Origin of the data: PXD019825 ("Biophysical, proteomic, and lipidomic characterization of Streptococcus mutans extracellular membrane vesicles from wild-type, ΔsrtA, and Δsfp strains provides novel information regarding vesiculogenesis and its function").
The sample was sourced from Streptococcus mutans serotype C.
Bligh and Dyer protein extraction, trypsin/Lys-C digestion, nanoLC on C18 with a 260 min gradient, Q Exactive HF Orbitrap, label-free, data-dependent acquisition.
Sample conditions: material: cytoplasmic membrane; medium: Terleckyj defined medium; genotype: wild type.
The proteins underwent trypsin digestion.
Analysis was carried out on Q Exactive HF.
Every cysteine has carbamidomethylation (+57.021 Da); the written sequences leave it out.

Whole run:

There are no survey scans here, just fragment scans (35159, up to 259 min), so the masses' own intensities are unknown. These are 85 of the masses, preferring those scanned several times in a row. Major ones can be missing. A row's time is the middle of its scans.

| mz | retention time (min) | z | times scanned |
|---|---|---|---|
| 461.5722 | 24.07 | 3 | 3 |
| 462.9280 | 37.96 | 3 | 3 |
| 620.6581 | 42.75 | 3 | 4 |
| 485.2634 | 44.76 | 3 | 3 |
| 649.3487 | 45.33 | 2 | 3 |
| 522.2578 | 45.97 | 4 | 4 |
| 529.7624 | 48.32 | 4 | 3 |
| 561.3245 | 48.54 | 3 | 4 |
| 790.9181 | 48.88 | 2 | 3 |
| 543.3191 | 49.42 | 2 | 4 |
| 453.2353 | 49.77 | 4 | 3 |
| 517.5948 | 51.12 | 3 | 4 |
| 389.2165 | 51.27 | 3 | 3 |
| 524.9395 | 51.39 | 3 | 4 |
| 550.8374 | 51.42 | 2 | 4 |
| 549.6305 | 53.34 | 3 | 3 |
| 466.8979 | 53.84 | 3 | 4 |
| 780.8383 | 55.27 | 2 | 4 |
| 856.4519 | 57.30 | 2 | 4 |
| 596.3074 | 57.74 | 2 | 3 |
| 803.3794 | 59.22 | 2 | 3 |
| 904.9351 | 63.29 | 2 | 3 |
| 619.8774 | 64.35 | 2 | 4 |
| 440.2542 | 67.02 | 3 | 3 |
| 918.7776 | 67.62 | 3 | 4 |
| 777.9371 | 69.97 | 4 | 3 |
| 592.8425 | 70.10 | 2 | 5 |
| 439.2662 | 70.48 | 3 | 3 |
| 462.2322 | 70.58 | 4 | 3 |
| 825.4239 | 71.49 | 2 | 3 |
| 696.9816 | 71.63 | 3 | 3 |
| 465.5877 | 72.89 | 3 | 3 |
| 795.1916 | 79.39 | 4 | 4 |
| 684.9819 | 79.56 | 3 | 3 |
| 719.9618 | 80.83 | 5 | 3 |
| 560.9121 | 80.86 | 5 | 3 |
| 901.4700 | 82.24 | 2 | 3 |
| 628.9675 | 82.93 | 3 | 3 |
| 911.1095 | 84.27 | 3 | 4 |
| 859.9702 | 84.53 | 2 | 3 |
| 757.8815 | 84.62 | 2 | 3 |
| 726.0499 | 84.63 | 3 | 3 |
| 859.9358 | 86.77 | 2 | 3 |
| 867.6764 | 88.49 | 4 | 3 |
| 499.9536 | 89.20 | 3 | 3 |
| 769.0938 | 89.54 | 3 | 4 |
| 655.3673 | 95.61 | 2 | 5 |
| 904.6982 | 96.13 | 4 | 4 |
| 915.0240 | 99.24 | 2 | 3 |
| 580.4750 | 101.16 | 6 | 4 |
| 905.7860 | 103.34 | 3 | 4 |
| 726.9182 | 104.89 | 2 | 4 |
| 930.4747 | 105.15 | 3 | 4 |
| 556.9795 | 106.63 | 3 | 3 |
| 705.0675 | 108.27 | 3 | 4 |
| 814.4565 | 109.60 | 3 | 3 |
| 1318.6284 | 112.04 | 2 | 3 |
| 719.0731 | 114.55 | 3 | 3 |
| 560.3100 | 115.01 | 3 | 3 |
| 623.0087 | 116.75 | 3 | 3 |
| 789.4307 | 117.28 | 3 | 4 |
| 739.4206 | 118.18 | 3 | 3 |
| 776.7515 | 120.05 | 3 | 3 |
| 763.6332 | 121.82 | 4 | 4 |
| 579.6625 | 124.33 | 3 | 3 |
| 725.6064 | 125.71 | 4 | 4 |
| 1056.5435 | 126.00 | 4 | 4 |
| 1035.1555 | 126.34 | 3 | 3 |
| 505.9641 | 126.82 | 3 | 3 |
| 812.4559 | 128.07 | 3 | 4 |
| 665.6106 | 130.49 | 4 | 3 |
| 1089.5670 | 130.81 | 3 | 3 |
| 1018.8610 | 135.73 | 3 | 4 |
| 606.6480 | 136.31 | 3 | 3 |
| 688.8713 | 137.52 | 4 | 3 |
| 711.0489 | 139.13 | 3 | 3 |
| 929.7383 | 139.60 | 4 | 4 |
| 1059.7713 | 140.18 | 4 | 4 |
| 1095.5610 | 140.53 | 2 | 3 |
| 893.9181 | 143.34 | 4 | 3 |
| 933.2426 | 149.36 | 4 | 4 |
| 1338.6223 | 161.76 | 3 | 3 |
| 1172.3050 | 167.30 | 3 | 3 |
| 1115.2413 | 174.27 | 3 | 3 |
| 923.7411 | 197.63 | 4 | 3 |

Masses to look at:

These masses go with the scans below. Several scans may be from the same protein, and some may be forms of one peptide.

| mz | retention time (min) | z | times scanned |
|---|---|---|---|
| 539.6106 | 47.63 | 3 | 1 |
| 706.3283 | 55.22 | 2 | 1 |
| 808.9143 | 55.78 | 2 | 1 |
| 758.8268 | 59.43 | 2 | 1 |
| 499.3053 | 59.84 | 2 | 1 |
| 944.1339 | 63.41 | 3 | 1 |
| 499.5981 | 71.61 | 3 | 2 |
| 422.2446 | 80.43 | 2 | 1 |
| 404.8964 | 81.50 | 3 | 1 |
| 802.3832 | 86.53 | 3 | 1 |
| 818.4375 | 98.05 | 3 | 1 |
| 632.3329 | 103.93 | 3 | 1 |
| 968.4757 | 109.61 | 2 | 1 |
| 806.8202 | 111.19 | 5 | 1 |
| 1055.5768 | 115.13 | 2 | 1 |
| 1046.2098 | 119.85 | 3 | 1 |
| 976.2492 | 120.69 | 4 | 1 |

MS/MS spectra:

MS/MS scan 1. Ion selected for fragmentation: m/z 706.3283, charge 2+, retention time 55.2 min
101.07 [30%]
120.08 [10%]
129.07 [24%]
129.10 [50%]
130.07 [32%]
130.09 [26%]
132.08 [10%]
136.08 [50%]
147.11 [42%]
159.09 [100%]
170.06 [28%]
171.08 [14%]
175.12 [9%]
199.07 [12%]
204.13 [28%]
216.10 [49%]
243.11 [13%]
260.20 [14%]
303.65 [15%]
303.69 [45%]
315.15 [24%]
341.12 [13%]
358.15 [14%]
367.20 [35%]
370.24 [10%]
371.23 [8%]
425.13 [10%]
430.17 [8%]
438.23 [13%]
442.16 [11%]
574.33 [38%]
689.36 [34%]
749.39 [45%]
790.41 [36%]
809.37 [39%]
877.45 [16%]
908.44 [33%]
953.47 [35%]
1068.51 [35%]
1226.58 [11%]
Call: TNQDYTDWQIK
Match probability: 99%
Runners-up: none
From: ABC transporter ATP-binding protein (IGS65_002850, A0AAX1K4I5)
Annotation: 147.11 is y1 +K | 260.20 is y2 +I | 574.33 is y4 +WQ | 689.36 is y5 +D | 790.41 is y6 +T | 953.47 is y7 +Y | 1068.51 is y8 +D | 216.10 is b2 +TN | 129.10 is y1-H2O | 130.09 is y1-NH3 | 370.24 is y3-H2O | 371.23 is y3-NH3 | 199.07 is b2-NH3 | 442.16 is b4-NH3 | 243.11 is NQ internal | 315.15 is WQ internal | 430.17 is DWQ internal | 101.07 is imm(Q) | 136.08 is imm(Y) | 159.09 is imm(W)

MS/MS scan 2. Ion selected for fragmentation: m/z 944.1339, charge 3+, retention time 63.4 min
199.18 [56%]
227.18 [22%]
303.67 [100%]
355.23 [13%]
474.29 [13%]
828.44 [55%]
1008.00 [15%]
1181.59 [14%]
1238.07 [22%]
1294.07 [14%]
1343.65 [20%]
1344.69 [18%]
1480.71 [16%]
Call: LLQTCSLYQEIHYSQHPQEEVVK picked at isotope +1
Match probability: 90%
Runners-up: none
From: ABC transporter ATP-binding protein (IGS65_002850, A0AAX1K4I5)
Annotation: 474.29 is y4 | 828.44 is y7 +PQE | 1343.65 is y11 | 1480.71 is y12 +H | 1238.07 is y20++ | 227.18 is b2 +LL | 355.23 is b3 +Q | 199.18 is a2

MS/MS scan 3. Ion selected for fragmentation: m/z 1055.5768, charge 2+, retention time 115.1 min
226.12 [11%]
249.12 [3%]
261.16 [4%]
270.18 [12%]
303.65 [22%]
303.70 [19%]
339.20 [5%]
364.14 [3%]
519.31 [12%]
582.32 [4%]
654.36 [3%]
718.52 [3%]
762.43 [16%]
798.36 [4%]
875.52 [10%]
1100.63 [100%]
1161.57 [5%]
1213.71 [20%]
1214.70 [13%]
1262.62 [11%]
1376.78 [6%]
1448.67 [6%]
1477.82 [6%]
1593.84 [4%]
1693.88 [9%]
Call: VGLFTDTYLPQISGVATSIK
Match probability: 90%
Runners-up: none
From: Glycosyltransferase family 4 protein (IGS65_000795, A0AAX1K3J6)
Annotation: 519.31 is y5 | 762.43 is y8 +SGV | 875.52 is y9 +I | 1100.63 is y11 +PQ | 1213.71 is y12 +L | 1376.78 is y13 +Y | 1477.82 is y14 +T | 1693.88 is y16 +TD | 270.18 is b3 +VGL | 226.12 is PQ internal | 249.12 is FT internal | 261.16 is LF internal | 339.20 is LPQ internal | 582.32 is PQISGV internal

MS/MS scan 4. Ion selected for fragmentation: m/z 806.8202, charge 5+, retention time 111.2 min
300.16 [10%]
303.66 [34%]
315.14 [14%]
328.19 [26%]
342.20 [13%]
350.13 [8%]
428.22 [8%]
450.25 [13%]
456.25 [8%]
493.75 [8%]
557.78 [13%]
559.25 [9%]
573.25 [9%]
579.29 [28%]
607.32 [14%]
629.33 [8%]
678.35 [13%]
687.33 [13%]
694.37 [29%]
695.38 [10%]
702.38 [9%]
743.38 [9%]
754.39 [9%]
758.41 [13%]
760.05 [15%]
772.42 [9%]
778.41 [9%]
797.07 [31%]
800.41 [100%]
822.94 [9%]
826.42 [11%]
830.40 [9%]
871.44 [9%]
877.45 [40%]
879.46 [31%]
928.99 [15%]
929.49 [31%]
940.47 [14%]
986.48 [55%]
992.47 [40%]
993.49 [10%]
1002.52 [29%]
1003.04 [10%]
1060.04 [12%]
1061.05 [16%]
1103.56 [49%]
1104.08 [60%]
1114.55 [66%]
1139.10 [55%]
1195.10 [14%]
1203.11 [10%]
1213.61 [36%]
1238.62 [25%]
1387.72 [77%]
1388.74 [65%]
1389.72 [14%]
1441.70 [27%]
Call: KVSDEQLWQVLDIAQASDFVNQKPGKLDAQVEAFGR
Match probability: 99%
Runners-up: none
From: ABC transporter ATP-binding protein (IGS65_002850, A0AAX1K4I5)
Annotation: 450.25 is y4 | 579.29 is y5 +E | 678.35 is y6 +V | 877.45 is y8 +AQ | 992.47 is y9 +D | 1387.72 is y13 | 694.37 is y13++ | 758.41 is y14++ +K | 879.46 is y16++ +NQ | 928.99 is y17++ +V | 1002.52 is y18++ +F | 1060.04 is y19++ +D | 1103.56 is y20++ +S | 1139.10 is y21++ +A | 1203.11 is y22++ +Q | 1238.62 is y23++ +A | 687.33 is b6 | 800.41 is b7 +L | 986.48 is b8 +W | 493.75 is b8++ | 1114.55 is b9 +Q | 557.78 is b9++ | 1213.61 is b10 +V | 607.32 is b10++ | 1441.70 is b12 +LD | 772.42 is a7 | 315.14 is WQ internal | 328.19 is VLD internal | 342.20 is LDI internal | 350.13 is SDF internal | 929.49 is y17++ iso1

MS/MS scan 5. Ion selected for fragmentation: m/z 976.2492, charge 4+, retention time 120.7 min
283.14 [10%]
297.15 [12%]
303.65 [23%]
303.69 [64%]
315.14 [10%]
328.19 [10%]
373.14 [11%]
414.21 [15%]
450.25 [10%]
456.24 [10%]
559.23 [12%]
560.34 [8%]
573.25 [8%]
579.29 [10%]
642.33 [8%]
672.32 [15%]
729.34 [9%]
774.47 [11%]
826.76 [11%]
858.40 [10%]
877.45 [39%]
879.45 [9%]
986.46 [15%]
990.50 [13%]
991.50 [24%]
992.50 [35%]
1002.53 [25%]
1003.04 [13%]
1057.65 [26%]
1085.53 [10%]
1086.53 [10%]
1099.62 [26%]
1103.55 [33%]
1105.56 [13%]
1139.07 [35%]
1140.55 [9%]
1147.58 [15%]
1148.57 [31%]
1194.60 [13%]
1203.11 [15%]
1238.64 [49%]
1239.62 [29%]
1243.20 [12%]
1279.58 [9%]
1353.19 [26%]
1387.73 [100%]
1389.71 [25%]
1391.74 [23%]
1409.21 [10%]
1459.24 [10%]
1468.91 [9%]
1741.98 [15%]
Compared with scan 4, this peptide measures about 128.10 Da lighter. The peaks in common include that scan's y8, y13, y16++, y18++, y20++, y21++, y22++ and y23++. Moved by the same mass: that scan's b6 to 559.23 (b5 here), b7 to 672.32 (b6 here), b8 to 858.40 (b7 here), b9 to 986.46 (b8 here), b10 to 1085.53 (b9 here).
Call: VSDEQLWQVLDIAQASDFVNQKPGKLDAQVEAFGR
Match probability: 90%
Runners-up: none
From: ABC transporter ATP-binding protein (IGS65_002850, A0AAX1K4I5)
Annotation: 450.25 is y4 | 579.29 is y5 +E | 877.45 is y8 +AQV | 1105.56 is y10 +LD | 1387.73 is y13 +PGK | 879.45 is y16++ +NQK | 1002.53 is y18++ +FV | 1103.55 is y20++ +SD | 1139.07 is y21++ +A | 1203.11 is y22++ +Q | 1238.64 is y23++ +A | 1409.21 is y26++ +LDI | 559.23 is b5 | 672.32 is b6 +L | 858.40 is b7 +W | 986.46 is b8 +Q | 1085.53 is b9 +V | 1194.60 is y22-NH3++ | 315.14 is WQ internal | 328.19 is VLD internal | 373.14 is DEQ internal | 414.21 is WQV internal | 456.24 is QVLD internal | 1086.53 is b9 iso1

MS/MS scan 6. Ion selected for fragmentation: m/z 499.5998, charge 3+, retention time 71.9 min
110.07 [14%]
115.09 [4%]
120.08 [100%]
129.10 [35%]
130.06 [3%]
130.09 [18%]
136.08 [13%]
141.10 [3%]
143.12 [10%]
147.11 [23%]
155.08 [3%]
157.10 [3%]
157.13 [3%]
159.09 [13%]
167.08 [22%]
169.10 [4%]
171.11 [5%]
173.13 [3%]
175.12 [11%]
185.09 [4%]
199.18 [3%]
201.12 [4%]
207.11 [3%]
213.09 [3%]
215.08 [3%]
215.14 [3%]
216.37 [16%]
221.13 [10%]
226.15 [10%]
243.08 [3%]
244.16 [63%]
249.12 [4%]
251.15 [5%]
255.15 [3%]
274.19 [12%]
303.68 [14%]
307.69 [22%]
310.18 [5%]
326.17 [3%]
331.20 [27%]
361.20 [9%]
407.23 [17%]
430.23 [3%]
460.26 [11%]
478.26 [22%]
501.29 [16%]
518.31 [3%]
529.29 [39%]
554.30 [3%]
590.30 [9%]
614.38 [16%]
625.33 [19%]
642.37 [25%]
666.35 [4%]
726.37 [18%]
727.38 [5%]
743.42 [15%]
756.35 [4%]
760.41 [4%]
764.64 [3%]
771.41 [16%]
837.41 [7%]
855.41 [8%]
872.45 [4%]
Call: FGRPALETFFSPK
Match probability: 99%
Runners-up: none
From: TVP38/TMEM64 family membrane protein (IGS65_003855, A0AAX1K657)
Annotation: 147.11 is y1 +K | 244.16 is y2 +P | 331.20 is y3 +S | 478.26 is y4 +F | 625.33 is y5 +F | 726.37 is y6 +T | 855.41 is y7 +E | 361.20 is b3 +FGR | 529.29 is b5 +PA | 642.37 is b6 +L | 771.41 is b7 +E | 872.45 is b8 +T | 129.10 is y1-H2O | 130.09 is y1-NH3 | 226.15 is y2-H2O | 157.10 is y3-H2O++ | 460.26 is y4-H2O | 837.41 is y7-H2O | 666.35 is y12-H2O++ | 743.42 is a7 | 141.10 is PA-CO internal | 167.08 is SP-H2O internal | 169.10 is PA internal | 185.09 is SP internal | 221.13 is TF-CO internal | 249.12 is TF internal | 120.08 is imm(F)

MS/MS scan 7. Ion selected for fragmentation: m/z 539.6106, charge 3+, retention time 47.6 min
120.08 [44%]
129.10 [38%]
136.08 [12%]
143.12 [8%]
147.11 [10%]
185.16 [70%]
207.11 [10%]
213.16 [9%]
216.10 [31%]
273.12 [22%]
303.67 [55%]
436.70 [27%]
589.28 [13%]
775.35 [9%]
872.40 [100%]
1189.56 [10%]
Call: LVSQGFLPADNHYR
Match probability: 90%
Runners-up: none
From: Xaa-Pro dipeptidyl-peptidase (pepX, Q8DVS2)
Annotation: 589.28 is y4 | 775.35 is y6 +AD | 872.40 is y7 +P | 436.70 is y7++ | 1189.56 is y10 +GFL | 213.16 is b2 +LV | 185.16 is a2 | 216.10 is SQ internal | 273.12 is SQG internal | 120.08 is imm(F) | 136.08 is imm(Y)

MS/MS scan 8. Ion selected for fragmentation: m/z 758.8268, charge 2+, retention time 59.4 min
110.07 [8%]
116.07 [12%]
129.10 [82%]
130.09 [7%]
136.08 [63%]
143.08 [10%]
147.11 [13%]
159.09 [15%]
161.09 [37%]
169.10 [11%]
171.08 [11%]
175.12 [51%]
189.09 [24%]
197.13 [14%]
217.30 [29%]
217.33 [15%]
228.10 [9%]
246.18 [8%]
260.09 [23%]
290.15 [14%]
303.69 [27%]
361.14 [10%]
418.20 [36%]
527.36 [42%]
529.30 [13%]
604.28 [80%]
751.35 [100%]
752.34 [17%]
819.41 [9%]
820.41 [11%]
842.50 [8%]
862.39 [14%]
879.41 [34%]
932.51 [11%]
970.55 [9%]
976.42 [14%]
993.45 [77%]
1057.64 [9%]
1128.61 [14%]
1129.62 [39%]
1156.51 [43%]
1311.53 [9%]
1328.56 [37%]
Call: TSGDYNQFWQDR
Match probability: 99%
Runners-up: none
From: Xaa-Pro dipeptidyl-peptidase (pepX, Q8DVS2)
Annotation: 175.12 is y1 +R | 290.15 is y2 +D | 418.20 is y3 +Q | 604.28 is y4 +W | 751.35 is y5 +F | 879.41 is y6 +Q | 993.45 is y7 +N | 1156.51 is y8 +Y | 1328.56 is y10 +GD | 189.09 is b2 +TS | 361.14 is b4 +GD | 862.39 is y6-NH3 | 976.42 is y7-NH3 | 1311.53 is y10-NH3 | 171.08 is b2-H2O | 228.10 is b3-H2O | 161.09 is a2 | 260.09 is SGD internal | 136.08 is imm(Y) | 159.09 is imm(W)

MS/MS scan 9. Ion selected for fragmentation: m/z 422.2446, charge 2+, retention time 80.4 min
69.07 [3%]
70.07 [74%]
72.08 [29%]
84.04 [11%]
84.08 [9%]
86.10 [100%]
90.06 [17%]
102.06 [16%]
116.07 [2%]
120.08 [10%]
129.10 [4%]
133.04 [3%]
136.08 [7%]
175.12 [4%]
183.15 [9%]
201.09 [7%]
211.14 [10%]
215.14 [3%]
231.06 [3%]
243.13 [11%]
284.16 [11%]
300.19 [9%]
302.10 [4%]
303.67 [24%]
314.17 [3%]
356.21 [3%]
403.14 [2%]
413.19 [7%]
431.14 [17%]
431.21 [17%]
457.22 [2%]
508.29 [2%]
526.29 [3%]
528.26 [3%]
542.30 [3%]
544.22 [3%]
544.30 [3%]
Call: STIEIPIA
Match probability: 25%
Runners-up: another sequence or form, probability 75%
From: Xaa-Pro dipeptidyl-peptidase (pepX, Q8DVS2), if the peptide is right
Annotation: 90.06 is y1 +A | 300.19 is y3 +PI | 431.21 is b4 | 544.30 is b5 +I | 284.16 is b3-H2O | 526.29 is b5-H2O | 183.15 is IP-CO internal | 211.14 is IP internal | 215.14 is TI internal | 243.13 is IE internal | 70.07 is imm(P) | 84.04 is imm(E-H2O) | 86.10 is imm(L/I) | 102.06 is imm(E)

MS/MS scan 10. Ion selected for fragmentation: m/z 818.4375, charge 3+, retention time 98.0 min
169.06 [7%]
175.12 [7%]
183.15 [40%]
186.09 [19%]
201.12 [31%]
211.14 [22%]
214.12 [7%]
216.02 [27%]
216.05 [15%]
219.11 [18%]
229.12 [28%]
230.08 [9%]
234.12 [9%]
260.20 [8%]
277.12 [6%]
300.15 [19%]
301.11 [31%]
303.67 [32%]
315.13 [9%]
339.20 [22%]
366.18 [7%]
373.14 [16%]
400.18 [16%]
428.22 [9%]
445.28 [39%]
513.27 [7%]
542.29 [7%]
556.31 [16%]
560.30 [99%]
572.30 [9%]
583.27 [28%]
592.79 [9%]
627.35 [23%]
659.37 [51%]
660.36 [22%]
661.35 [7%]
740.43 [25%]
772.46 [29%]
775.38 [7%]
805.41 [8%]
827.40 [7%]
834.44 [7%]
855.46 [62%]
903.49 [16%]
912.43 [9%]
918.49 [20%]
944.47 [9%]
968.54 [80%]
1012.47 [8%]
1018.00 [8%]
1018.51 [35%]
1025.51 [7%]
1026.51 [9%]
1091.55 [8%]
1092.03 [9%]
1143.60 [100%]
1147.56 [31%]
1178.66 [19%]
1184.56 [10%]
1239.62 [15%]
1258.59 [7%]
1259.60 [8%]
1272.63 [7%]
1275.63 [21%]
Call: KANEIAIDLPIQEDMLVN(deam)GQIK
Match probability: 99%
Runners-up: none
From: Xaa-Pro dipeptidyl-peptidase (pepX, Q8DVS2)
Annotation: 260.20 is y2 +IK | 445.28 is y4 +GQ | 560.30 is y5 +N(deam) | 659.37 is y6 +V | 772.46 is y7 +L | 903.49 is y8 +M | 1018.51 is y9 +D | 1147.56 is y10 +E | 1275.63 is y11 +Q | 556.31 is b5 | 627.35 is b6 +A | 740.43 is b7 +I | 855.46 is b8 +D | 968.54 is b9 +L | 1178.66 is b11 +PI | 1258.59 is y11-NH3 | 183.15 is LP-CO internal | 186.09 is AN internal | 201.12 is ID-CO internal | 211.14 is LP internal | 229.12 is ID internal | 300.15 is AID internal | 301.11 is N(deam)GQ internal | 315.13 is ANE internal | 339.20 is PIQ internal | 373.14 is QED internal | 400.18 is VN(deam)GQ internal | 583.27 is PIQED internal | 1259.60 is y11-NH3 iso1

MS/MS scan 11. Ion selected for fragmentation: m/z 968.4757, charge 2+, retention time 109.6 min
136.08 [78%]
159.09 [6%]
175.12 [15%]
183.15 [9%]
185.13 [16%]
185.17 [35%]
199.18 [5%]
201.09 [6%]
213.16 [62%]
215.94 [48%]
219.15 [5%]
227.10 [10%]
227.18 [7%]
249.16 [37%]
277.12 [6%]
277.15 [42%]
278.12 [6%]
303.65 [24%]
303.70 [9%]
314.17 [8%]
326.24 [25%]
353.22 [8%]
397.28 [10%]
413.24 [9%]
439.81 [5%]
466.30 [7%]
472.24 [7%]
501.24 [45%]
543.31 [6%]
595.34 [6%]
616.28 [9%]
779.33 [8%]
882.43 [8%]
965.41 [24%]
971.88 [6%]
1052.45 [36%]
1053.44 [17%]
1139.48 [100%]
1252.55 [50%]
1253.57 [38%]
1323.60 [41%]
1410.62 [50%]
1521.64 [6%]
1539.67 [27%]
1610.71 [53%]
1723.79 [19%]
Call: VIIAESAISSWYDYYR
Match probability: 99%
Runners-up: none
From: Xaa-Pro dipeptidyl-peptidase (pepX, Q8DVS2)
Annotation: 175.12 is y1 +R | 501.24 is y3 +YY | 616.28 is y4 +D | 779.33 is y5 +Y | 965.41 is y6 +W | 1052.45 is y7 +S | 1139.48 is y8 +S | 1252.55 is y9 +I | 1323.60 is y10 +A | 1410.62 is y11 +S | 1539.67 is y12 +E | 1610.71 is y13 +A | 1723.79 is y14 +I | 213.16 is b2 +VI | 326.24 is b3 +I | 397.28 is b4 +A | 595.34 is b6-H2O | 185.17 is a2 | 185.13 is IA internal | 199.18 is II-CO internal | 201.09 is AE internal | 227.18 is II internal | 314.17 is IAE internal | 136.08 is imm(Y) | 159.09 is imm(W)

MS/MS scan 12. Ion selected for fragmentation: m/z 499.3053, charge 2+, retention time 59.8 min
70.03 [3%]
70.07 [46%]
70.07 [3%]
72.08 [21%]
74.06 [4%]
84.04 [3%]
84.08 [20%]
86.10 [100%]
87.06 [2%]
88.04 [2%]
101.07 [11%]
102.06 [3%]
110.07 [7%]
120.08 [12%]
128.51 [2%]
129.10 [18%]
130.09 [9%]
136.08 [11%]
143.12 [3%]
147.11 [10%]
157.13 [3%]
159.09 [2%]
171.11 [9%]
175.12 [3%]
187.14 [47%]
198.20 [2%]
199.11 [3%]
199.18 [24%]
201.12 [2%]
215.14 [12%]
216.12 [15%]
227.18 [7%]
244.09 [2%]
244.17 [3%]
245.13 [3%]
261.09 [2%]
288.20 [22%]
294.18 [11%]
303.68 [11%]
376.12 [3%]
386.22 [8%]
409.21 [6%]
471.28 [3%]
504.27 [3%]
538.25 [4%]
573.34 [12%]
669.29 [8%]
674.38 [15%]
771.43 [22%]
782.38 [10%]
Call: IIPTGIDLR
Match probability: 99%
Runners-up: none
From: Glycosyltransferase family 4 protein (IGS65_000795, A0AAX1K3J6)
Annotation: 175.12 is y1 +R | 288.20 is y2 +L | 573.34 is y5 +GID | 674.38 is y6 +T | 771.43 is y7 +P | 386.22 is y7++ | 227.18 is b2 +II | 199.18 is a2 | 143.12 is GI-CO internal | 171.11 is GI internal | 199.11 is PT internal | 70.07 is imm(P) | 74.06 is imm(T) | 86.10 is imm(L/I) | 88.04 is imm(D)

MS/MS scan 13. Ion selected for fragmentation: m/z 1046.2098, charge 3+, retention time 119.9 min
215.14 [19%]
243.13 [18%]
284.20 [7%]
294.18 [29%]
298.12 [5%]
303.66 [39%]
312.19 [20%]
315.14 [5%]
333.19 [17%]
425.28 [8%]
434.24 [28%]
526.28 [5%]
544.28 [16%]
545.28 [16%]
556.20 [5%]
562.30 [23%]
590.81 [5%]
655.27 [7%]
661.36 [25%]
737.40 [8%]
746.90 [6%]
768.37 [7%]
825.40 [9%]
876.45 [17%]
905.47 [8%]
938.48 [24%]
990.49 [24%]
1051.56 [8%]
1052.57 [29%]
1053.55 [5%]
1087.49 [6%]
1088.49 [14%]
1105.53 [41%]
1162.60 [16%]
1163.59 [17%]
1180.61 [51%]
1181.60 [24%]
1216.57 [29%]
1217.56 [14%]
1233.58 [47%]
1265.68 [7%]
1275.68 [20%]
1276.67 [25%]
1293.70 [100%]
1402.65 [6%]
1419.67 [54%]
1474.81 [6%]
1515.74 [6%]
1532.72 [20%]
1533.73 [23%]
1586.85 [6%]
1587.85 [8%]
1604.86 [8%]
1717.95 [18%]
Call: ELLGLQNHFQLPTIIWQDNSQVQTWK
Match probability: 99%
Runners-up: none
From: Xaa-Pro dipeptidyl-peptidase (pepX, Q8DVS2)
Annotation: 333.19 is y2 +WK | 434.24 is y3 +T | 562.30 is y4 +Q | 661.36 is y5 +V | 876.45 is y7 +SQ | 990.49 is y8 +N | 1105.53 is y9 +D | 1233.58 is y10 +Q | 1419.67 is y11 +W | 1532.72 is y12 +I | 243.13 is b2 +EL | 905.47 is b8 | 1052.57 is b9 +F | 1180.61 is b10 +Q | 590.81 is b10++ | 1293.70 is b11 +L | 1604.86 is b14 +PTI | 1717.95 is b15 +I | 544.28 is y4-H2O | 545.28 is y4-NH3 | 1088.49 is y9-NH3 | 1216.57 is y10-NH3 | 1402.65 is y11-NH3 | 1515.74 is y12-NH3 | 1162.60 is b10-H2O | 1163.59 is b10-NH3 | 1275.68 is b11-H2O | 1276.67 is b11-NH3 | 737.40 is b13-H2O++ | 1586.85 is b14-H2O | 1587.85 is b14-NH3 | 215.14 is a2 | 284.20 is LLG internal | 294.18 is LPT-H2O internal | 312.19 is LPT internal | 315.14 is WQ internal | 425.28 is LPTI internal | 1533.73 is y12 iso1

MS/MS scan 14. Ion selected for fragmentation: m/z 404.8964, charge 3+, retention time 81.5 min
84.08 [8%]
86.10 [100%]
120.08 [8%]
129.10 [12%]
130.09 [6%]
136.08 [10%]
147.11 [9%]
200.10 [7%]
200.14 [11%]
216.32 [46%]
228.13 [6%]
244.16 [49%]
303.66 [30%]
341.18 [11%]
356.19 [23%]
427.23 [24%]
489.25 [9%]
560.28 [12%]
Call: NIQALLANMPK
Match probability: 99%
Runners-up: none
From: Glycosyltransferase family 4 protein (IGS65_000795, A0AAX1K3J6)
Annotation: 147.11 is y1 +K | 244.16 is y2 +P | 489.25 is y4 +NM | 560.28 is y5 +A | 228.13 is b2 +NI | 356.19 is b3 +Q | 427.23 is b4 +A | 129.10 is y1-H2O | 130.09 is y1-NH3 | 200.14 is a2 | 200.10 is QA internal | 84.08 is imm(K-NH3) | 86.10 is imm(L/I)

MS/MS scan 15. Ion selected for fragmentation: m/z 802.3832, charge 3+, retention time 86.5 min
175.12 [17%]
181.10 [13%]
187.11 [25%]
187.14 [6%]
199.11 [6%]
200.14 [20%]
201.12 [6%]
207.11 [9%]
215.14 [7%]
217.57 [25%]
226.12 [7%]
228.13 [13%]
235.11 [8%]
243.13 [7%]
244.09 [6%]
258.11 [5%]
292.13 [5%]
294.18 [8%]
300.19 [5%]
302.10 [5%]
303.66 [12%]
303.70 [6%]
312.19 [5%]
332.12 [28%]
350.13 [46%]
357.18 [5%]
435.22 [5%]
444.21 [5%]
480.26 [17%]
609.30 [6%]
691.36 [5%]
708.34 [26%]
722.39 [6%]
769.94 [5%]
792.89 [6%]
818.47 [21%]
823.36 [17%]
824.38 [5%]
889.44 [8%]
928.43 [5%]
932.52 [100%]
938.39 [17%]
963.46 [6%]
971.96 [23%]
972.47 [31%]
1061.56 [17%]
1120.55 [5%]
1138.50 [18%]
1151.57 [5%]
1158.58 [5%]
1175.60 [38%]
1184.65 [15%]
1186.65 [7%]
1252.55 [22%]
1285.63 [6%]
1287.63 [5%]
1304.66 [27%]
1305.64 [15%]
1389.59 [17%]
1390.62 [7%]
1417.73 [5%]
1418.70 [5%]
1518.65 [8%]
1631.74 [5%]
Call: FSDLPTILEHNSIDN(deam)GQNFSR
Match probability: 98%
Runners-up: none
From: Xaa-Pro dipeptidyl-peptidase (pepX, Q8DVS2)
Annotation: 175.12 is y1 +R | 708.34 is y6 | 823.36 is y7 +N(deam) | 938.39 is y8 +D | 1138.50 is y10 +SI | 1252.55 is y11 +N | 1389.59 is y12 +H | 1518.65 is y13 +E | 1631.74 is y14 +L | 971.96 is y17++ +PTI | 235.11 is b2 +FS | 350.13 is b3 +D | 963.46 is y17-NH3++ | 332.12 is b3-H2O | 207.11 is a2 | 294.18 is LPT-H2O internal | 312.19 is LPT internal | 972.47 is y17++ iso1

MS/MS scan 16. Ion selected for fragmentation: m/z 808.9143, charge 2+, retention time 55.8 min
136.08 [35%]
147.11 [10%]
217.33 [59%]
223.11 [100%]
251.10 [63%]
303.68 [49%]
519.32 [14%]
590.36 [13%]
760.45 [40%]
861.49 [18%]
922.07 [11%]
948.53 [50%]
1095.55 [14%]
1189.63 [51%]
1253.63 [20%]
Call: SYLGTM(ox)STGLATTGIK
Match probability: 99%
Runners-up: none
From: Xaa-Pro dipeptidyl-peptidase (pepX, Q8DVS2)
Annotation: 147.11 is y1 +K | 519.32 is y5 | 590.36 is y6 +A | 760.45 is y8 +GL | 861.49 is y9 +T | 948.53 is y10 +S | 1253.63 is y13 +GTM(ox) | 251.10 is b2 +SY | 223.11 is a2 | 136.08 is imm(Y)

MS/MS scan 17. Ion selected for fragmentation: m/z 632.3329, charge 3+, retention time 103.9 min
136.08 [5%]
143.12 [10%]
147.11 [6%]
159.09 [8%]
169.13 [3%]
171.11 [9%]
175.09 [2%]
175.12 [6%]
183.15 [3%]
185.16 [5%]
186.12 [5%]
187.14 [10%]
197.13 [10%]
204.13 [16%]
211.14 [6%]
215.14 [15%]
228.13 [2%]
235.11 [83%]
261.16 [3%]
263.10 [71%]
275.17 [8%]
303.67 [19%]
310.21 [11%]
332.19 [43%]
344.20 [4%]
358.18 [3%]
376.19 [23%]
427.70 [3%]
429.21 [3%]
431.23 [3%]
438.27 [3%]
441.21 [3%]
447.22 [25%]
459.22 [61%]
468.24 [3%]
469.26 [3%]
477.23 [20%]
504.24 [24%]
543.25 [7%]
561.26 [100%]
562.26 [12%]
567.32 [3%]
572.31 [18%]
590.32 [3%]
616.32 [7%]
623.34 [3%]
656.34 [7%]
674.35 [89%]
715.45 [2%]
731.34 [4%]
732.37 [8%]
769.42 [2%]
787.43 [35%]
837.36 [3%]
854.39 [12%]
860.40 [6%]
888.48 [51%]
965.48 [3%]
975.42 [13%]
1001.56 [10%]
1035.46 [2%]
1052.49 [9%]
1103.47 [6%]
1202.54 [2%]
Call: SSSNKGLLSAQVLDYGQK
Match probability: 85%
Runners-up: another sequence or form, probability 15%
From: Xaa-Pro dipeptidyl-peptidase (pepX, Q8DVS2)
Annotation: 147.11 is y1 +K | 275.17 is y2 +Q | 332.19 is y3 +G | 504.24 is b5 | 561.26 is b6 +G | 674.35 is b7 +L | 787.43 is b8 +L | 543.25 is b6-H2O | 656.34 is b7-H2O | 769.42 is b8-H2O | 136.08 is imm(Y)

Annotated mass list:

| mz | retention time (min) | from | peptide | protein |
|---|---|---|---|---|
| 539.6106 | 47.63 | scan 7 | LVSQGFLPADNHYR | pepX |
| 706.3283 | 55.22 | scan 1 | TNQDYTDWQIK | ABC transporter ATP-binding protein (A0AAX1K4I5) |
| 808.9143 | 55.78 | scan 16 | SYLGTM(ox)STGLATTGIK | pepX |
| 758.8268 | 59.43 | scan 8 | TSGDYNQFWQDR | pepX |
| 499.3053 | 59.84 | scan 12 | IIPTGIDLR | Glycosyltransferase family 4 protein (A0AAX1K3J6) |
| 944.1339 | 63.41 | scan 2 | LLQTCSLYQEIHYSQHPQEEVVK picked at isotope +1 | ABC transporter ATP-binding protein (A0AAX1K4I5) |
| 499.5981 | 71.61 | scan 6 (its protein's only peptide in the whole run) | FGRPALETFFSPK | TVP38/TMEM64 family membrane protein (A0AAX1K657) (rests on one peptide) |
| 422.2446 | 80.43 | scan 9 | STIEIPIA (only a guess) | pepX, if the peptide is right |
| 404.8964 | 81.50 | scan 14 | NIQALLANMPK | Glycosyltransferase family 4 protein (A0AAX1K3J6) |
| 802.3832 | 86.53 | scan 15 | FSDLPTILEHNSIDN(deam)GQNFSR | pepX |
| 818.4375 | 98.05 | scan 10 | KANEIAIDLPIQEDMLVN(deam)GQIK | pepX |
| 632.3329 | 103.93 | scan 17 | SSSNKGLLSAQVLDYGQK | pepX |
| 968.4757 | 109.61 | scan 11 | VIIAESAISSWYDYYR | pepX |
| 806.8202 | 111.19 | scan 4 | KVSDEQLWQVLDIAQASDFVNQKPGKLDAQVEAFGR | ABC transporter ATP-binding protein (A0AAX1K4I5) |
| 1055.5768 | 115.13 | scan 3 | VGLFTDTYLPQISGVATSIK | Glycosyltransferase family 4 protein (A0AAX1K3J6) |
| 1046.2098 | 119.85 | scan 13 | ELLGLQNHFQLPTIIWQDNSQVQTWK | pepX |
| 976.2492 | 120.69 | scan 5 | VSDEQLWQVLDIAQASDFVNQKPGKLDAQVEAFGR | ABC transporter ATP-binding protein (A0AAX1K4I5) |

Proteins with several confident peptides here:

- Scans 1, 2, 4 and 5: 4 peptides of ABC transporter ATP-binding protein (IGS65_002850, A0AAX1K4I5). These scans cover residues 221-231, 434-469 and 555-577 of its 577 residues.
- Scans 3, 12 and 14: 3 peptides of Glycosyltransferase family 4 protein (IGS65_000795, A0AAX1K3J6). These scans cover residues 3-22, 174-182 and 221-231 of its 444 residues.
- Scans 7, 8, 10, 11, 13, 15, 16 and 17: 8 peptides of Xaa-Pro dipeptidyl-peptidase (pepX, Q8DVS2). These scans cover residues 140-153, 349-364, 368-383, 437-448, 521-546, 595-616, 623-640 and 643-663 of its 758 residues. Scan 9 may belong here too.